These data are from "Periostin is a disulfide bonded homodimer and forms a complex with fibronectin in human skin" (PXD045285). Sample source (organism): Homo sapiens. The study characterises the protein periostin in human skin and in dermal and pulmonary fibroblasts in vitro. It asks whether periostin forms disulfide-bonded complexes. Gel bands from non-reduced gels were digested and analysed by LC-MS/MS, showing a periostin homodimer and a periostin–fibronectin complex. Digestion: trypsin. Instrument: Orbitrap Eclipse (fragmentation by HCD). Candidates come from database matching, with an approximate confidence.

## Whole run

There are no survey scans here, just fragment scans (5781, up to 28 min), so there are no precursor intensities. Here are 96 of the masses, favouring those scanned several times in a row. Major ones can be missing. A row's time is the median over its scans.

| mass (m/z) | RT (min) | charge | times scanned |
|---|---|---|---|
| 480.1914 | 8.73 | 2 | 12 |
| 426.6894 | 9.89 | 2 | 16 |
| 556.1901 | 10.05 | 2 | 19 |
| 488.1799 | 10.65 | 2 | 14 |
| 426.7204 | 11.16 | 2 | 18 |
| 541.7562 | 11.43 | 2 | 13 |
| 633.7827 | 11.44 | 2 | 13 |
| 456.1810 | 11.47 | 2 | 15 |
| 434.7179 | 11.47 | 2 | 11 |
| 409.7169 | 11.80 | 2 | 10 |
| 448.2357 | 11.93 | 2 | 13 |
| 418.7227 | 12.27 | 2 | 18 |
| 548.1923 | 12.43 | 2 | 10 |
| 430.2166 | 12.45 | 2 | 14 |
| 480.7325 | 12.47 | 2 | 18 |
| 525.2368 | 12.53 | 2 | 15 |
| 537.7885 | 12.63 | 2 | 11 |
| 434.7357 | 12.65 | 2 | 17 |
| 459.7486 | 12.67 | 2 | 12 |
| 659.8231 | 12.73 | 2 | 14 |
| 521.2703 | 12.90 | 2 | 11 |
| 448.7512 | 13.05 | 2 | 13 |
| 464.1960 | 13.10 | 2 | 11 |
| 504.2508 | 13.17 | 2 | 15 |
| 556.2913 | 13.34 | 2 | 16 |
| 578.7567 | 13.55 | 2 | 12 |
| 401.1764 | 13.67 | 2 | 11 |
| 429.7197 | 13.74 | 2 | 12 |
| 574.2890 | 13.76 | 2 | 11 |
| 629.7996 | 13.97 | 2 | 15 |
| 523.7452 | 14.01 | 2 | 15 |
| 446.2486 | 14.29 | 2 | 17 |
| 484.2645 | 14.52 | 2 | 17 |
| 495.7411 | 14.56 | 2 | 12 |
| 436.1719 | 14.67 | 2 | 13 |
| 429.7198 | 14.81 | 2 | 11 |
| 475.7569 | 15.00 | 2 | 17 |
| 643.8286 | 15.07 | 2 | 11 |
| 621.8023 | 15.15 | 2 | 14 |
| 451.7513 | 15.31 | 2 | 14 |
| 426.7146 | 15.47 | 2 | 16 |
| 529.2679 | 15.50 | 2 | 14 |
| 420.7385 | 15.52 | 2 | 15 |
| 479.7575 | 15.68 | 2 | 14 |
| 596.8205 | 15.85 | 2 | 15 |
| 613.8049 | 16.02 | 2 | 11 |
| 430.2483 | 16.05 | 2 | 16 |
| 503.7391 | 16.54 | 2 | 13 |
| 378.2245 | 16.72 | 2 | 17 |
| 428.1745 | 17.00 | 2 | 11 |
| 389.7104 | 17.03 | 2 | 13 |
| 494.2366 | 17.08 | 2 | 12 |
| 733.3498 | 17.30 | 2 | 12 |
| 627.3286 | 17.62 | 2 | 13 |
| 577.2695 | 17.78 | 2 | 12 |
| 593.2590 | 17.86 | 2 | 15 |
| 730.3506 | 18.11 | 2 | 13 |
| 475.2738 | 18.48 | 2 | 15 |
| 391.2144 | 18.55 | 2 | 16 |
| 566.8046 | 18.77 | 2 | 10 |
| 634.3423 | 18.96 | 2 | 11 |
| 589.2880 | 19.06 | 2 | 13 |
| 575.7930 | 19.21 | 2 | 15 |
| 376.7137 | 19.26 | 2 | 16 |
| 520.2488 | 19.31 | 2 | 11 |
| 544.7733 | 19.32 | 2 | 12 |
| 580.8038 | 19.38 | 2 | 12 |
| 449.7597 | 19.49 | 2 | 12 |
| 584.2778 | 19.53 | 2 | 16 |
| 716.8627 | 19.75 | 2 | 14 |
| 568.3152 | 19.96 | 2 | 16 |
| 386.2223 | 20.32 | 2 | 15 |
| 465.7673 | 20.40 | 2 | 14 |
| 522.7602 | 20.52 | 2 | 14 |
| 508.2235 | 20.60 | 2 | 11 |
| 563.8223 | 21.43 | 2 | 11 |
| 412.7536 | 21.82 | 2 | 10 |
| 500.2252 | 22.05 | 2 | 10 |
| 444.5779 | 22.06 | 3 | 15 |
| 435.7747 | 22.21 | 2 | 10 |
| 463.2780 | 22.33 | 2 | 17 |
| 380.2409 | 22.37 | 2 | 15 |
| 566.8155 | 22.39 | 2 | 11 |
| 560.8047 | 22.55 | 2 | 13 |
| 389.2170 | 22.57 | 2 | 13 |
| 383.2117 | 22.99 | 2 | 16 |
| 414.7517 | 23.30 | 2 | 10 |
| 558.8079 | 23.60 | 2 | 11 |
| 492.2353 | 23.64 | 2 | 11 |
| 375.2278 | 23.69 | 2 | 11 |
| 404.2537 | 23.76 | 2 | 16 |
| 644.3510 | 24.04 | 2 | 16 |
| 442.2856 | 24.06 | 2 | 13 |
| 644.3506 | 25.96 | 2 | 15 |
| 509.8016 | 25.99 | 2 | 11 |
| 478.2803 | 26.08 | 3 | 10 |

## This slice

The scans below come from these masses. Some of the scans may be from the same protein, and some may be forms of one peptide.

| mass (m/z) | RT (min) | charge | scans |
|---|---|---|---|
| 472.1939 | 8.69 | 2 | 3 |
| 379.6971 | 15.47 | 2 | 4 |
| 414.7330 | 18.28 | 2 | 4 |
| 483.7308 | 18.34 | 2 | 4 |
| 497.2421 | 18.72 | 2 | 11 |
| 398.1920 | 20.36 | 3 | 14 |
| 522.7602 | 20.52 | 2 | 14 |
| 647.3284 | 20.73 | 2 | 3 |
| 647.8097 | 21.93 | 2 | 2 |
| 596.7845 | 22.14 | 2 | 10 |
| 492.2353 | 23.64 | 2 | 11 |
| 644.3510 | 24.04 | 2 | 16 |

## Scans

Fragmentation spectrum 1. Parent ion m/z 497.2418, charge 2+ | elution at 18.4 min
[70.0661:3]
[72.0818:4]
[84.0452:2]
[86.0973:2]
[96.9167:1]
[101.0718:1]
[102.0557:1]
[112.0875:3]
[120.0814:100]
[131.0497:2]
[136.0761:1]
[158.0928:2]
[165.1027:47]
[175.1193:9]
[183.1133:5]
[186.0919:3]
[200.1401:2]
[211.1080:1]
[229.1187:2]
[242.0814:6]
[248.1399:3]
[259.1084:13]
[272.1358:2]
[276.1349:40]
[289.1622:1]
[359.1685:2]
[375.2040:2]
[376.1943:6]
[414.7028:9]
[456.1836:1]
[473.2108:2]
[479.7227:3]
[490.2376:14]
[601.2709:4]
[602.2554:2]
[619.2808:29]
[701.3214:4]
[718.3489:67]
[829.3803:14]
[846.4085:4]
Ranked matches:
* FQVENSNR | 0.99
Fragment assignments:
175.1193 → y1
289.1622 → y2
376.1943 → y3
490.2376 → y4
619.2808 → y5
718.3489 → y6
846.4085 → y7
276.1349 → b2
375.2040 → b3
158.0928 → y1-NH3
272.1358 → y2-NH3
359.1685 → y3-NH3
473.2108 → y4-NH3
602.2554 → y5-NH3
701.3214 → y6-NH3
829.3803 → y7-NH3
414.7028 → y7-H2O 2+
259.1084 → b2-NH3
248.1399 → a2
211.1080 → internal VE-H2O
229.1187 → internal VE
72.0818 → V immonium
84.0452 → E-H2O immonium
101.0718 → Q immonium
102.0557 → E immonium
112.0875 → R-NH3 immonium
120.0814 → F immonium

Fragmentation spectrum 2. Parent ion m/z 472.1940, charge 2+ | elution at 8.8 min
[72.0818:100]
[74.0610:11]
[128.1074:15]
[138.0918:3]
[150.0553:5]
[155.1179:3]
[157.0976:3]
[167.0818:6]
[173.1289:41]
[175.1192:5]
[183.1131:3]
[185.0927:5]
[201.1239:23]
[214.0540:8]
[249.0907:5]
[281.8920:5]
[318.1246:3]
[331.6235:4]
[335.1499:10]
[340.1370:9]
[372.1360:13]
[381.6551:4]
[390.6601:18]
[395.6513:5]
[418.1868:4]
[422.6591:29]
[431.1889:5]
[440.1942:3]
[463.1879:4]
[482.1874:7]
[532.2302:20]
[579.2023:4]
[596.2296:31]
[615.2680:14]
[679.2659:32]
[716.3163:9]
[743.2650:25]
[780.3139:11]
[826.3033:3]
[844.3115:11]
Ranked matches:
* VTM[Oxidation]NM[Oxidation]C[Carbamidomethyl]R | 0.99
Fragment assignments:
175.1192 → y1
335.1499 → y2
482.1874 → y3
596.2296 → y4
743.2650 → y5
372.1360 → y5 2+
844.3115 → y6
422.6591 → y6 2+
201.1239 → b2
318.1246 → y2-NH3
418.1868 → y3-CH4SO
532.2302 → y4-CH4SO
579.2023 → y4-NH3
679.2659 → y5-CH4SO
340.1370 → y5-CH4SO 2+
780.3139 → y6-CH4SO
826.3033 → y6-H2O
390.6601 → y6-CH4SO 2+
183.1131 → b2-H2O
173.1289 → a2
440.1942 → precursor-CH4SO 2+
463.1879 → precursor-H2O 2+
249.0907 → internal TM[Oxidation]
72.0818 → V immonium
74.0610 → T immonium

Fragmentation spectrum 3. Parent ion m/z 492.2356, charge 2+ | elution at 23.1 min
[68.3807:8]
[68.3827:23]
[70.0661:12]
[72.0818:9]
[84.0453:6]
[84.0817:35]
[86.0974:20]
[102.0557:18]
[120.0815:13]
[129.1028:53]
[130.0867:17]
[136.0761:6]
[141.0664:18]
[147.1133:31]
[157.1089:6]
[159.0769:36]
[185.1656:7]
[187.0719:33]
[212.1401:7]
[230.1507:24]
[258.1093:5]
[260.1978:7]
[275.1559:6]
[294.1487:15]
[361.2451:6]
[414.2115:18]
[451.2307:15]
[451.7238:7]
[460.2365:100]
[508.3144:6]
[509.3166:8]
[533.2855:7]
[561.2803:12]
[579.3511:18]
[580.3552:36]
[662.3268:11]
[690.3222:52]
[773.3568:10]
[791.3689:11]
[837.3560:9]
Ranked matches:
* RQEFEM[Oxidation]K | 0.99
Fragment assignments:
147.1133 → y1
294.1487 → y2
414.2115 → b3
561.2803 → b4
690.3222 → b5
837.3560 → b6
129.1028 → y1-H2O
130.0867 → y1-NH3
230.1507 → y2-CH4SO
773.3568 → b6-CH4SO
533.2855 → a4
662.3268 → a5
460.2365 → precursor-CH4SO 2+
84.0453 → E-H2O immonium
84.0817 → K-NH3 immonium
102.0557 → E immonium
120.0815 → F immonium

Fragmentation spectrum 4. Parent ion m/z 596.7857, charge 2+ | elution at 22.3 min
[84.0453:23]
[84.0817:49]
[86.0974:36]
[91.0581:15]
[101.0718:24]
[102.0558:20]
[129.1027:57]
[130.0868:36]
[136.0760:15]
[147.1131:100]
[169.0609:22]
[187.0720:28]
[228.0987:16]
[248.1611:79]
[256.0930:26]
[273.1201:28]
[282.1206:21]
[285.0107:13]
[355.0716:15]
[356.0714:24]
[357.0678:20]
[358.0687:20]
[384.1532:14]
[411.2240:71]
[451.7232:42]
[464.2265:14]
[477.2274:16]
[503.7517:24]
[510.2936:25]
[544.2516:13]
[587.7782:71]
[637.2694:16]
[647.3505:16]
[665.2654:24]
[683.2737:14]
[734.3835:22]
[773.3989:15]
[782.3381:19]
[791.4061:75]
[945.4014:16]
Ranked matches:
* EGSQGSHVYTK | 0.99
Fragment assignments:
147.1131 → y1
248.1611 → y2
411.2240 → y3
510.2936 → y4
647.3505 → y5
734.3835 → y6
791.4061 → y7
503.7517 → y9 2+
187.0720 → b2
683.2737 → b7
782.3381 → b8
945.4014 → b9
129.1027 → y1-H2O
130.0868 → y1-NH3
773.3989 → y7-H2O
451.7232 → y8-NH3 2+
169.0609 → b2-H2O
256.0930 → b3-H2O
384.1532 → b4-H2O
665.2654 → b7-H2O
102.0558 → a1
587.7782 → precursor-H2O 2+
273.1201 → internal GSQ
282.1206 → internal GSH
84.0453 → E-H2O immonium
84.0817 → K-NH3 immonium
101.0718 → Q immonium
136.0760 → Y immonium

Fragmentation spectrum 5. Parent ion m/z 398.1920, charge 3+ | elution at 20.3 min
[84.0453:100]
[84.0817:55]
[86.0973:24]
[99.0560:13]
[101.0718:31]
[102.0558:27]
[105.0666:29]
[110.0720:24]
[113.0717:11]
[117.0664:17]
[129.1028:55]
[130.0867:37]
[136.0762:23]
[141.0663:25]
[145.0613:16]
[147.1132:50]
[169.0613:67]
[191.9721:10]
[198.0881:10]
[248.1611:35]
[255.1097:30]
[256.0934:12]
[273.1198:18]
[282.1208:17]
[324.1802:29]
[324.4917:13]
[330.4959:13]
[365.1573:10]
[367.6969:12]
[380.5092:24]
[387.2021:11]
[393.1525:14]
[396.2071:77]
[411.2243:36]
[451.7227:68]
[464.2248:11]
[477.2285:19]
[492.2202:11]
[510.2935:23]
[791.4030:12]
The same neutral mass as scan 4, in a different charge state, but 2 min earlier. The peaks in common include scan 4's y1, y2, y3, y4 and y7.
Ranked matches:
* EGSQGSHVYTK | 0.99
Fragment assignments:
147.1132 → y1
248.1611 → y2
411.2243 → y3
510.2935 → y4
324.1802 → y5 2+
367.6969 → y6 2+
791.4030 → y7
396.2071 → y7 2+
129.1028 → y1-H2O
130.0867 → y1-NH3
387.2021 → y7-H2O 2+
451.7227 → y8-NH3 2+
169.0613 → b2-H2O
256.0934 → b3-H2O
102.0558 → a1
117.0664 → internal GS-CO
145.0613 → internal GS
255.1097 → internal GSQ-H2O
273.1198 → internal GSQ
282.1208 → internal GSH
84.0453 → E-H2O immonium
84.0817 → K-NH3 immonium
101.0718 → Q immonium
110.0720 → H immonium
136.0762 → Y immonium

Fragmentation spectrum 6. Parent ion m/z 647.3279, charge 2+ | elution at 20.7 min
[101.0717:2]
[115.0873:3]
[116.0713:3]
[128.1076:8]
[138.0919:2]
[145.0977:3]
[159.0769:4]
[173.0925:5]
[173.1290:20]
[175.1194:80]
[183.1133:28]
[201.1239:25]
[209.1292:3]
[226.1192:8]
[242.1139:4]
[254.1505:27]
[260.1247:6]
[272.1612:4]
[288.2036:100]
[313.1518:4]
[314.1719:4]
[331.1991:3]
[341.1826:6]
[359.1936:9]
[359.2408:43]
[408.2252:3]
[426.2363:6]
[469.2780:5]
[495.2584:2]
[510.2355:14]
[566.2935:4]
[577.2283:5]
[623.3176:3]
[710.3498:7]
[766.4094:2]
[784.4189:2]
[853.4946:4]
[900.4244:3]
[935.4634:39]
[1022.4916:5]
Ranked matches:
* VTASPQSLC[Trioxidation]ALR | 0.90
Fragment assignments:
175.1194 → y1
288.2036 → y2
359.2408 → y3
510.2355 → y4
623.3176 → y5
710.3498 → y6
935.4634 → y8
1022.4916 → y9
201.1239 → b2
272.1612 → b3
359.1936 → b4
784.4189 → b8
183.1133 → b2-H2O
254.1505 → b3-H2O
341.1826 → b4-H2O
566.2935 → b6-H2O
766.4094 → b8-H2O
173.1290 → a2
331.1991 → a4
145.0977 → internal TA-CO
159.0769 → internal AS
173.0925 → internal TA
226.1192 → internal PQ
242.1139 → internal TAS-H2O
260.1247 → internal TAS
313.1518 → internal SPQ
426.2363 → internal PQSL
577.2283 → internal PQSLC[Trioxidation]
101.0717 → Q immonium

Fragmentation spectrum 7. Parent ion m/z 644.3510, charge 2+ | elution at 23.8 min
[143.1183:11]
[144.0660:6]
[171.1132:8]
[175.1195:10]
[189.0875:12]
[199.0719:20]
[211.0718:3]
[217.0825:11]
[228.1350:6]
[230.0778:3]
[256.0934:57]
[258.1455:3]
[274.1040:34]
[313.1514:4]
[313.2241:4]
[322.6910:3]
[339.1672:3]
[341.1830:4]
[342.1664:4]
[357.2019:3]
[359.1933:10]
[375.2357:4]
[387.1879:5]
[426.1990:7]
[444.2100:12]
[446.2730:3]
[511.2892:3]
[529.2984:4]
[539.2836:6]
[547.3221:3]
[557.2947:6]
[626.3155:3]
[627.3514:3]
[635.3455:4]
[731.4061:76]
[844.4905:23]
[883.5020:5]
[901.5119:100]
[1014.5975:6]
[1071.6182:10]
Ranked matches:
* DTGLGLSPTASLR | 0.99
Fragment assignments:
175.1195 → y1
375.2357 → y3
446.2730 → y4
547.3221 → y5
322.6910 → y6 2+
731.4061 → y7
844.4905 → y8
901.5119 → y9
1014.5975 → y10
1071.6182 → y11
217.0825 → b2
274.1040 → b3
387.1879 → b4
444.2100 → b5
557.2947 → b6
627.3514 → y6-NH3
357.2019 → y7-H2O 2+
883.5020 → y9-H2O
199.0719 → b2-H2O
256.0934 → b3-H2O
426.1990 → b5-H2O
539.2836 → b6-H2O
626.3155 → b7-H2O
189.0875 → a2
359.1933 → a4
529.2984 → a6
635.3455 → precursor-H2O 2+
143.1183 → internal GL-CO
171.1132 → internal GL
228.1350 → internal GLG
258.1455 → internal GLS

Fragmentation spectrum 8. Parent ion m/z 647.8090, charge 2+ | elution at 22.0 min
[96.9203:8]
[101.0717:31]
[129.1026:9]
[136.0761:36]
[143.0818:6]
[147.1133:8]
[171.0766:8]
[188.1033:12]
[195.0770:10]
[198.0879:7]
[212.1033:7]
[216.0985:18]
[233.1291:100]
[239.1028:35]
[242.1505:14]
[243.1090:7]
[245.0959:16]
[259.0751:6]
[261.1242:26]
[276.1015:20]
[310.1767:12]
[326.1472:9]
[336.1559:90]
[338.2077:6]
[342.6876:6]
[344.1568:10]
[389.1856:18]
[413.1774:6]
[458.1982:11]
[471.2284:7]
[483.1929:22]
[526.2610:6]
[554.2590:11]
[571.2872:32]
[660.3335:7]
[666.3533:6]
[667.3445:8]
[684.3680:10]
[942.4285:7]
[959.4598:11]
Ranked matches:
* NTQNLLQM[Oxidation]PYG | 0.99
Fragment assignments:
239.1028 → y2
336.1559 → y3
483.1929 → y4
216.0985 → b2
344.1568 → b3
458.1982 → b4
571.2872 → b5
684.3680 → b6
959.4598 → b8
660.3335 → y6-CH4SO
198.0879 → b2-H2O
326.1472 → b3-H2O
554.2590 → b5-NH3
666.3533 → b6-H2O
667.3445 → b6-NH3
942.4285 → b8-NH3
188.1033 → a2
233.1291 → internal PY-CO
242.1505 → internal LQ
243.1090 → internal QN
245.0959 → internal M[Oxidation]P
261.1242 → internal PY
276.1015 → internal QM[Oxidation]
389.1856 → internal LQM[Oxidation]
101.0717 → Q immonium
136.0761 → Y immonium

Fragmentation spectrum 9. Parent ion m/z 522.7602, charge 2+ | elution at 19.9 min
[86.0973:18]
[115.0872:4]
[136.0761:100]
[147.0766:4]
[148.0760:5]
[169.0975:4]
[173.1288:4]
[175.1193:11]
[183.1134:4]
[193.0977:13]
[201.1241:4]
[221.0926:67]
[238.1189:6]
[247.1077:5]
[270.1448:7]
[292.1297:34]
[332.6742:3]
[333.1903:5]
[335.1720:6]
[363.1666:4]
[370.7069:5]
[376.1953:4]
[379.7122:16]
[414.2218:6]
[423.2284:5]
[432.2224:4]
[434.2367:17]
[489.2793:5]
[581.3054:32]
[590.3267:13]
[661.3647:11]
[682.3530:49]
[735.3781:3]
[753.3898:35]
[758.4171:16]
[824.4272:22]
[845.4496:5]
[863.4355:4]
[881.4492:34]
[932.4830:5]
Ranked matches:
* YGAATFTSAR | 0.99
Fragment assignments:
175.1193 → y1
333.1903 → y3
434.2367 → y4
581.3054 → y5
682.3530 → y6
753.3898 → y7
824.4272 → y8
881.4492 → y9
221.0926 → b2
292.1297 → b3
363.1666 → b4
332.6742 → y6-H2O 2+
735.3781 → y7-H2O
863.4355 → y9-H2O
432.2224 → y9-H2O 2+
193.0977 → a2
335.1720 → a4
136.0761 → Y immonium
Likely co-fragmented peptide: LSSPATLNSR (2+), giving b2 201.1241, y3 376.1953, y4 489.2793, y5 590.3267, y6 661.3647, y7 758.4171, y8 845.4496, y9 932.4830

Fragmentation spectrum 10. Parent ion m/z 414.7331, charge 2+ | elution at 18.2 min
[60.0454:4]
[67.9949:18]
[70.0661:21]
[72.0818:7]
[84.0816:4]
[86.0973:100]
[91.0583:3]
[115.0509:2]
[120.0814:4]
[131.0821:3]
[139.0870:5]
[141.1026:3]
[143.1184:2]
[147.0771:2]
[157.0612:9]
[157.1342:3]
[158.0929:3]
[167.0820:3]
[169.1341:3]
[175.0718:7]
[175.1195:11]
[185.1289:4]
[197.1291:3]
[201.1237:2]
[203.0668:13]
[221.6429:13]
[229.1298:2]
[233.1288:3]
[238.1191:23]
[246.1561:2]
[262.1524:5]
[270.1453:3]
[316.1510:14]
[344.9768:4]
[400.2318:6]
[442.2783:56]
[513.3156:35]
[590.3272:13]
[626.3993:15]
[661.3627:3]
Ranked matches:
* SDIAPVAR | 0.99
Fragment assignments:
175.1195 → y1
246.1561 → y2
442.2783 → y4
221.6429 → y4 2+
513.3156 → y5
626.3993 → y6
203.0668 → b2
316.1510 → b3
158.0929 → y1-NH3
229.1298 → y2-NH3
60.0454 → a1
175.0718 → a2
157.1342 → internal IA-CO
169.1341 → internal PV-CO
185.1289 → internal IA
197.1291 → internal PV
70.0661 → P immonium
72.0818 → V immonium
86.0973 → L/I immonium

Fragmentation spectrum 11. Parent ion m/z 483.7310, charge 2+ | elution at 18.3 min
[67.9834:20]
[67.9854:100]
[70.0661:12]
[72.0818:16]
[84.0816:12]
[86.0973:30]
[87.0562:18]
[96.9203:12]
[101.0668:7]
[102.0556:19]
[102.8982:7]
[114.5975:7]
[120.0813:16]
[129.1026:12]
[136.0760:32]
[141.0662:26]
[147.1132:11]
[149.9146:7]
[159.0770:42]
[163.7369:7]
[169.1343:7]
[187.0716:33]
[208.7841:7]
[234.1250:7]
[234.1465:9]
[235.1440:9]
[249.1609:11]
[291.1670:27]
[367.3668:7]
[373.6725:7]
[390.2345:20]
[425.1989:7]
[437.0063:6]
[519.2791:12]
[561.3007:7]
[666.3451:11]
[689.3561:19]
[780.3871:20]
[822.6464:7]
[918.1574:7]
Ranked matches:
* GENFEVGSK | 0.99
Fragment assignments:
147.1132 → y1
234.1465 → y2
291.1670 → y3
390.2345 → y4
519.2791 → y5
666.3451 → y6
780.3871 → y7
187.0716 → b2
129.1026 → y1-H2O
159.0770 → a2
72.0818 → V immonium
84.0816 → K-NH3 immonium
87.0562 → N immonium
102.0556 → E immonium
120.0813 → F immonium

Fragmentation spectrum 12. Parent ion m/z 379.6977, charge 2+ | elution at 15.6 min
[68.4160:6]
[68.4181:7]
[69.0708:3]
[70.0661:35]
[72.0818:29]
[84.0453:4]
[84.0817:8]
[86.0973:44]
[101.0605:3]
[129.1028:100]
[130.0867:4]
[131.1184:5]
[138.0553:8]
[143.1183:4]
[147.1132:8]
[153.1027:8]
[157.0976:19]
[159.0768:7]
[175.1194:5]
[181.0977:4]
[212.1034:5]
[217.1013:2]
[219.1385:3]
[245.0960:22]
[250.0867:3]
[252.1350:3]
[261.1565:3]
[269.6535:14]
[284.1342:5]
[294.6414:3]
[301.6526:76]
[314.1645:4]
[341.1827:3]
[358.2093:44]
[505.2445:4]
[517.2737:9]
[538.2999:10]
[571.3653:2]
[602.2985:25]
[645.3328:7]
Ranked matches:
* GVPM[Oxidation]PNK | 0.99
Fragment assignments:
147.1132 → y1
261.1565 → y2
358.2093 → y3
505.2445 → y4
602.2985 → y5
301.6526 → y5 2+
157.0976 → b2
130.0867 → y1-NH3
341.1827 → y3-NH3
538.2999 → y5-CH4SO
269.6535 → y5-CH4SO 2+
129.1028 → a2
212.1034 → internal PN
217.1013 → internal PM[Oxidation]-CO
245.0960 → internal PM[Oxidation]
70.0661 → P immonium
72.0818 → V immonium
84.0817 → K-NH3 immonium

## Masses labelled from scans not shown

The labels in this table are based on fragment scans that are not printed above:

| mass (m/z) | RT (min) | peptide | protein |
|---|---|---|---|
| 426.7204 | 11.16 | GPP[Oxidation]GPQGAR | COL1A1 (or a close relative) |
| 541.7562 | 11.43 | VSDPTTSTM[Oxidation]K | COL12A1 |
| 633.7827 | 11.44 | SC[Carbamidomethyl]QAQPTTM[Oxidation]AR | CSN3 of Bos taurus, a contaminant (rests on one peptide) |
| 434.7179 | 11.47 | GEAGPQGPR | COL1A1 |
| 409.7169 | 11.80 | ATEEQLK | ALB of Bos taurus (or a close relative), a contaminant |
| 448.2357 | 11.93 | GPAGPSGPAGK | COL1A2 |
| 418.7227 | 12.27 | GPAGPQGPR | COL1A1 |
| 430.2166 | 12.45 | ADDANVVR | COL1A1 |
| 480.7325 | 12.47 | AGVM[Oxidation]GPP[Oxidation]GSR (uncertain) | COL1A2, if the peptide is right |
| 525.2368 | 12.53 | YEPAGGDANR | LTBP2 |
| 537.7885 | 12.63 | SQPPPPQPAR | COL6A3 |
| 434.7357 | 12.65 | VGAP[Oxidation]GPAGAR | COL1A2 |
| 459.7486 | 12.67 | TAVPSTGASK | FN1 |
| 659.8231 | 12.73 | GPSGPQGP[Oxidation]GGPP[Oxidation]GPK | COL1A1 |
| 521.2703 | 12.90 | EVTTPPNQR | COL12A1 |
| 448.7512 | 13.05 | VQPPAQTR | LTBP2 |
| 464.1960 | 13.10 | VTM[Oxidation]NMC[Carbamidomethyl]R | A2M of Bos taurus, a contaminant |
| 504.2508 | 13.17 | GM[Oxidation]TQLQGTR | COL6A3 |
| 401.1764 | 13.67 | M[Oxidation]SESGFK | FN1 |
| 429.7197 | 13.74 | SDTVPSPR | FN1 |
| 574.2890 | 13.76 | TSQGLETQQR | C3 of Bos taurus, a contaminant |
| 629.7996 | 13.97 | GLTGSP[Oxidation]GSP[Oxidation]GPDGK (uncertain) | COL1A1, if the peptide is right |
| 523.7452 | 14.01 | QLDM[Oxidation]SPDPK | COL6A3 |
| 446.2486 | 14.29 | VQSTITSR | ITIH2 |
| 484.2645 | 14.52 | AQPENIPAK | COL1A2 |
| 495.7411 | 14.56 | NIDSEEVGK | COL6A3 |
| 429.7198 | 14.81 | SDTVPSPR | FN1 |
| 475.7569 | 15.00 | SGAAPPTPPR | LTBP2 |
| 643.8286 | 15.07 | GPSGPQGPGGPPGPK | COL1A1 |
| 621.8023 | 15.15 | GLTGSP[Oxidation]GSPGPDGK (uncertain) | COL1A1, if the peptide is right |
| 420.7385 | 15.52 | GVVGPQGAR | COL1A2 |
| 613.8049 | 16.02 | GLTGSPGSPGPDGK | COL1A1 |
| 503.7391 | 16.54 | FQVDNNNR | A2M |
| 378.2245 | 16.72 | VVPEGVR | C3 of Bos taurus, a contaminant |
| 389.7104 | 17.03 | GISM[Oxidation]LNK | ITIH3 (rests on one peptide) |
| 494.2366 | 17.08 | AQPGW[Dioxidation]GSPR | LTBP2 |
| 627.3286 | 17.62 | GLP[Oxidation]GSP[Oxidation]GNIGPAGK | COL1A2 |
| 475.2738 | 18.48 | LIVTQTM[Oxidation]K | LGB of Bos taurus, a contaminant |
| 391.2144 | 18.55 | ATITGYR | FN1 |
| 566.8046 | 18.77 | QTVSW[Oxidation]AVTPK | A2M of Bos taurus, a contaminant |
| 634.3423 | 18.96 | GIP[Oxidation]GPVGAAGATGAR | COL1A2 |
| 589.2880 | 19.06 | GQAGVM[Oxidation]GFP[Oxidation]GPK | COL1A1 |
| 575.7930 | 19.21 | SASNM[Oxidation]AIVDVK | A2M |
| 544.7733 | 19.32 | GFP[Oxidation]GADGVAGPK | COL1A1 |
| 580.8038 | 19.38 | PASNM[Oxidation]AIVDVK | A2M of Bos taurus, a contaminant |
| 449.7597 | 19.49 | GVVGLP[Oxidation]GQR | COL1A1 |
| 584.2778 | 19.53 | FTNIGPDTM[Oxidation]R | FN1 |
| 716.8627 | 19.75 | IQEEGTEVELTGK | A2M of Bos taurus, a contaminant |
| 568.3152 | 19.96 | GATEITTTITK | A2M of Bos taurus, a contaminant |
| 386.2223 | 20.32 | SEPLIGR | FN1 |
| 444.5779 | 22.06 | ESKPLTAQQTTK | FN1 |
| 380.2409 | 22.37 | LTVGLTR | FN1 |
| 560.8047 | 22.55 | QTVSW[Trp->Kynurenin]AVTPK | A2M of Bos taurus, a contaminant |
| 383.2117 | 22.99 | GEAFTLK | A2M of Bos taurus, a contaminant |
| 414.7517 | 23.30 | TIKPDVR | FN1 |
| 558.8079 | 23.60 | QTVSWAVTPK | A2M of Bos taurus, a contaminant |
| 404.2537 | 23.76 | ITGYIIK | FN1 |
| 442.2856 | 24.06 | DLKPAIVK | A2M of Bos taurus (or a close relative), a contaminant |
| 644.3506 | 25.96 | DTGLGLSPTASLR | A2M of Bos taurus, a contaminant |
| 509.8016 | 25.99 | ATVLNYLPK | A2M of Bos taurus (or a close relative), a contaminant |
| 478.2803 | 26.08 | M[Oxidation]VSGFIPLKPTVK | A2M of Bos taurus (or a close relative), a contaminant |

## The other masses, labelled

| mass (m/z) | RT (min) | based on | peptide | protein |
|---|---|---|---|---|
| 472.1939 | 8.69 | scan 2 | VTM[Oxidation]NM[Oxidation]C[Carbamidomethyl]R | A2M of Bos taurus, a contaminant |
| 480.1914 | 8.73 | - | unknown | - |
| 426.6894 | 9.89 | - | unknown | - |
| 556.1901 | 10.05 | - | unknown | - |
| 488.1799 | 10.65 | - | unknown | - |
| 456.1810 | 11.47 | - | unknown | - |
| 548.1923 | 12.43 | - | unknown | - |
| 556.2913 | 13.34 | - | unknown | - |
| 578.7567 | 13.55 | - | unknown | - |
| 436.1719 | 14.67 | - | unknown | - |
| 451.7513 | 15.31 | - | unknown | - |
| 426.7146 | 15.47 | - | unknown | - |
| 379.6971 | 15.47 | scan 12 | GVPM[Oxidation]PNK | A2M of Bos taurus, a contaminant |
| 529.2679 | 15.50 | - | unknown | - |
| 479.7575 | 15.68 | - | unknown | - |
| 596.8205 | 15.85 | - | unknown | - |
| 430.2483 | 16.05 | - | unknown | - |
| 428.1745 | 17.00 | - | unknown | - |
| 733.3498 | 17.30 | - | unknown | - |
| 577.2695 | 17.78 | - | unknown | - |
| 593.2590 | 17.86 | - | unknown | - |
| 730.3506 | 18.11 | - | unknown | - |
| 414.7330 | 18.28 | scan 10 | SDIAPVAR | A2M of Bos taurus, a contaminant |
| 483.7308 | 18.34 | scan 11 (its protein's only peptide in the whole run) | GENFEVGSK | SVEP1 (rests on one peptide) |
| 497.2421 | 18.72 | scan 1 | FQVENSNR | A2M of Bos taurus, a contaminant |
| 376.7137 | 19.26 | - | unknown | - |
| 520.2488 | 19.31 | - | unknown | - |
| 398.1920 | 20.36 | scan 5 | EGSQGSHVYTK | A2M of Bos taurus, a contaminant |
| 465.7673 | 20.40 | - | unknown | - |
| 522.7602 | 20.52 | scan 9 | YGAATFTSAR | A2M of Bos taurus, a contaminant |
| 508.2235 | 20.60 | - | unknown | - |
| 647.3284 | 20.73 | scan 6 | VTASPQSLC[Trioxidation]ALR | A2M of Bos taurus, a contaminant |
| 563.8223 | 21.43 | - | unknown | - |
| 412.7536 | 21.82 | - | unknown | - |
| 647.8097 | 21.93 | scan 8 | NTQNLLQM[Oxidation]PYG | A2M of Bos taurus, a contaminant |
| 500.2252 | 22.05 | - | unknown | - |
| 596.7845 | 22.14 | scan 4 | EGSQGSHVYTK | A2M of Bos taurus, a contaminant |
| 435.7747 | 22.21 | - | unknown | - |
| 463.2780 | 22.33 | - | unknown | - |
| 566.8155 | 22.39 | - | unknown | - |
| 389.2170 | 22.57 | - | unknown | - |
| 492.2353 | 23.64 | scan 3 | RQEFEM[Oxidation]K | A2M of Bos taurus, a contaminant |
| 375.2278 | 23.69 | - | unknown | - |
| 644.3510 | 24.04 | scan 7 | DTGLGLSPTASLR | A2M of Bos taurus, a contaminant |

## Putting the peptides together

- Scans 1, 2, 3, 4, 5, 6, 7, 8, 9, 10 and 12: 10 peptides of Alpha-2-macroglobulin (A2M, Q7SIH1, Bos taurus), a common contaminant. These scans cover residues 264-270, 313-319, 376-382, 532-539, 587-598, 777-789, 998-1008, 1174-1184, 1301-1310 and 1327-1334 of its 1510 residues.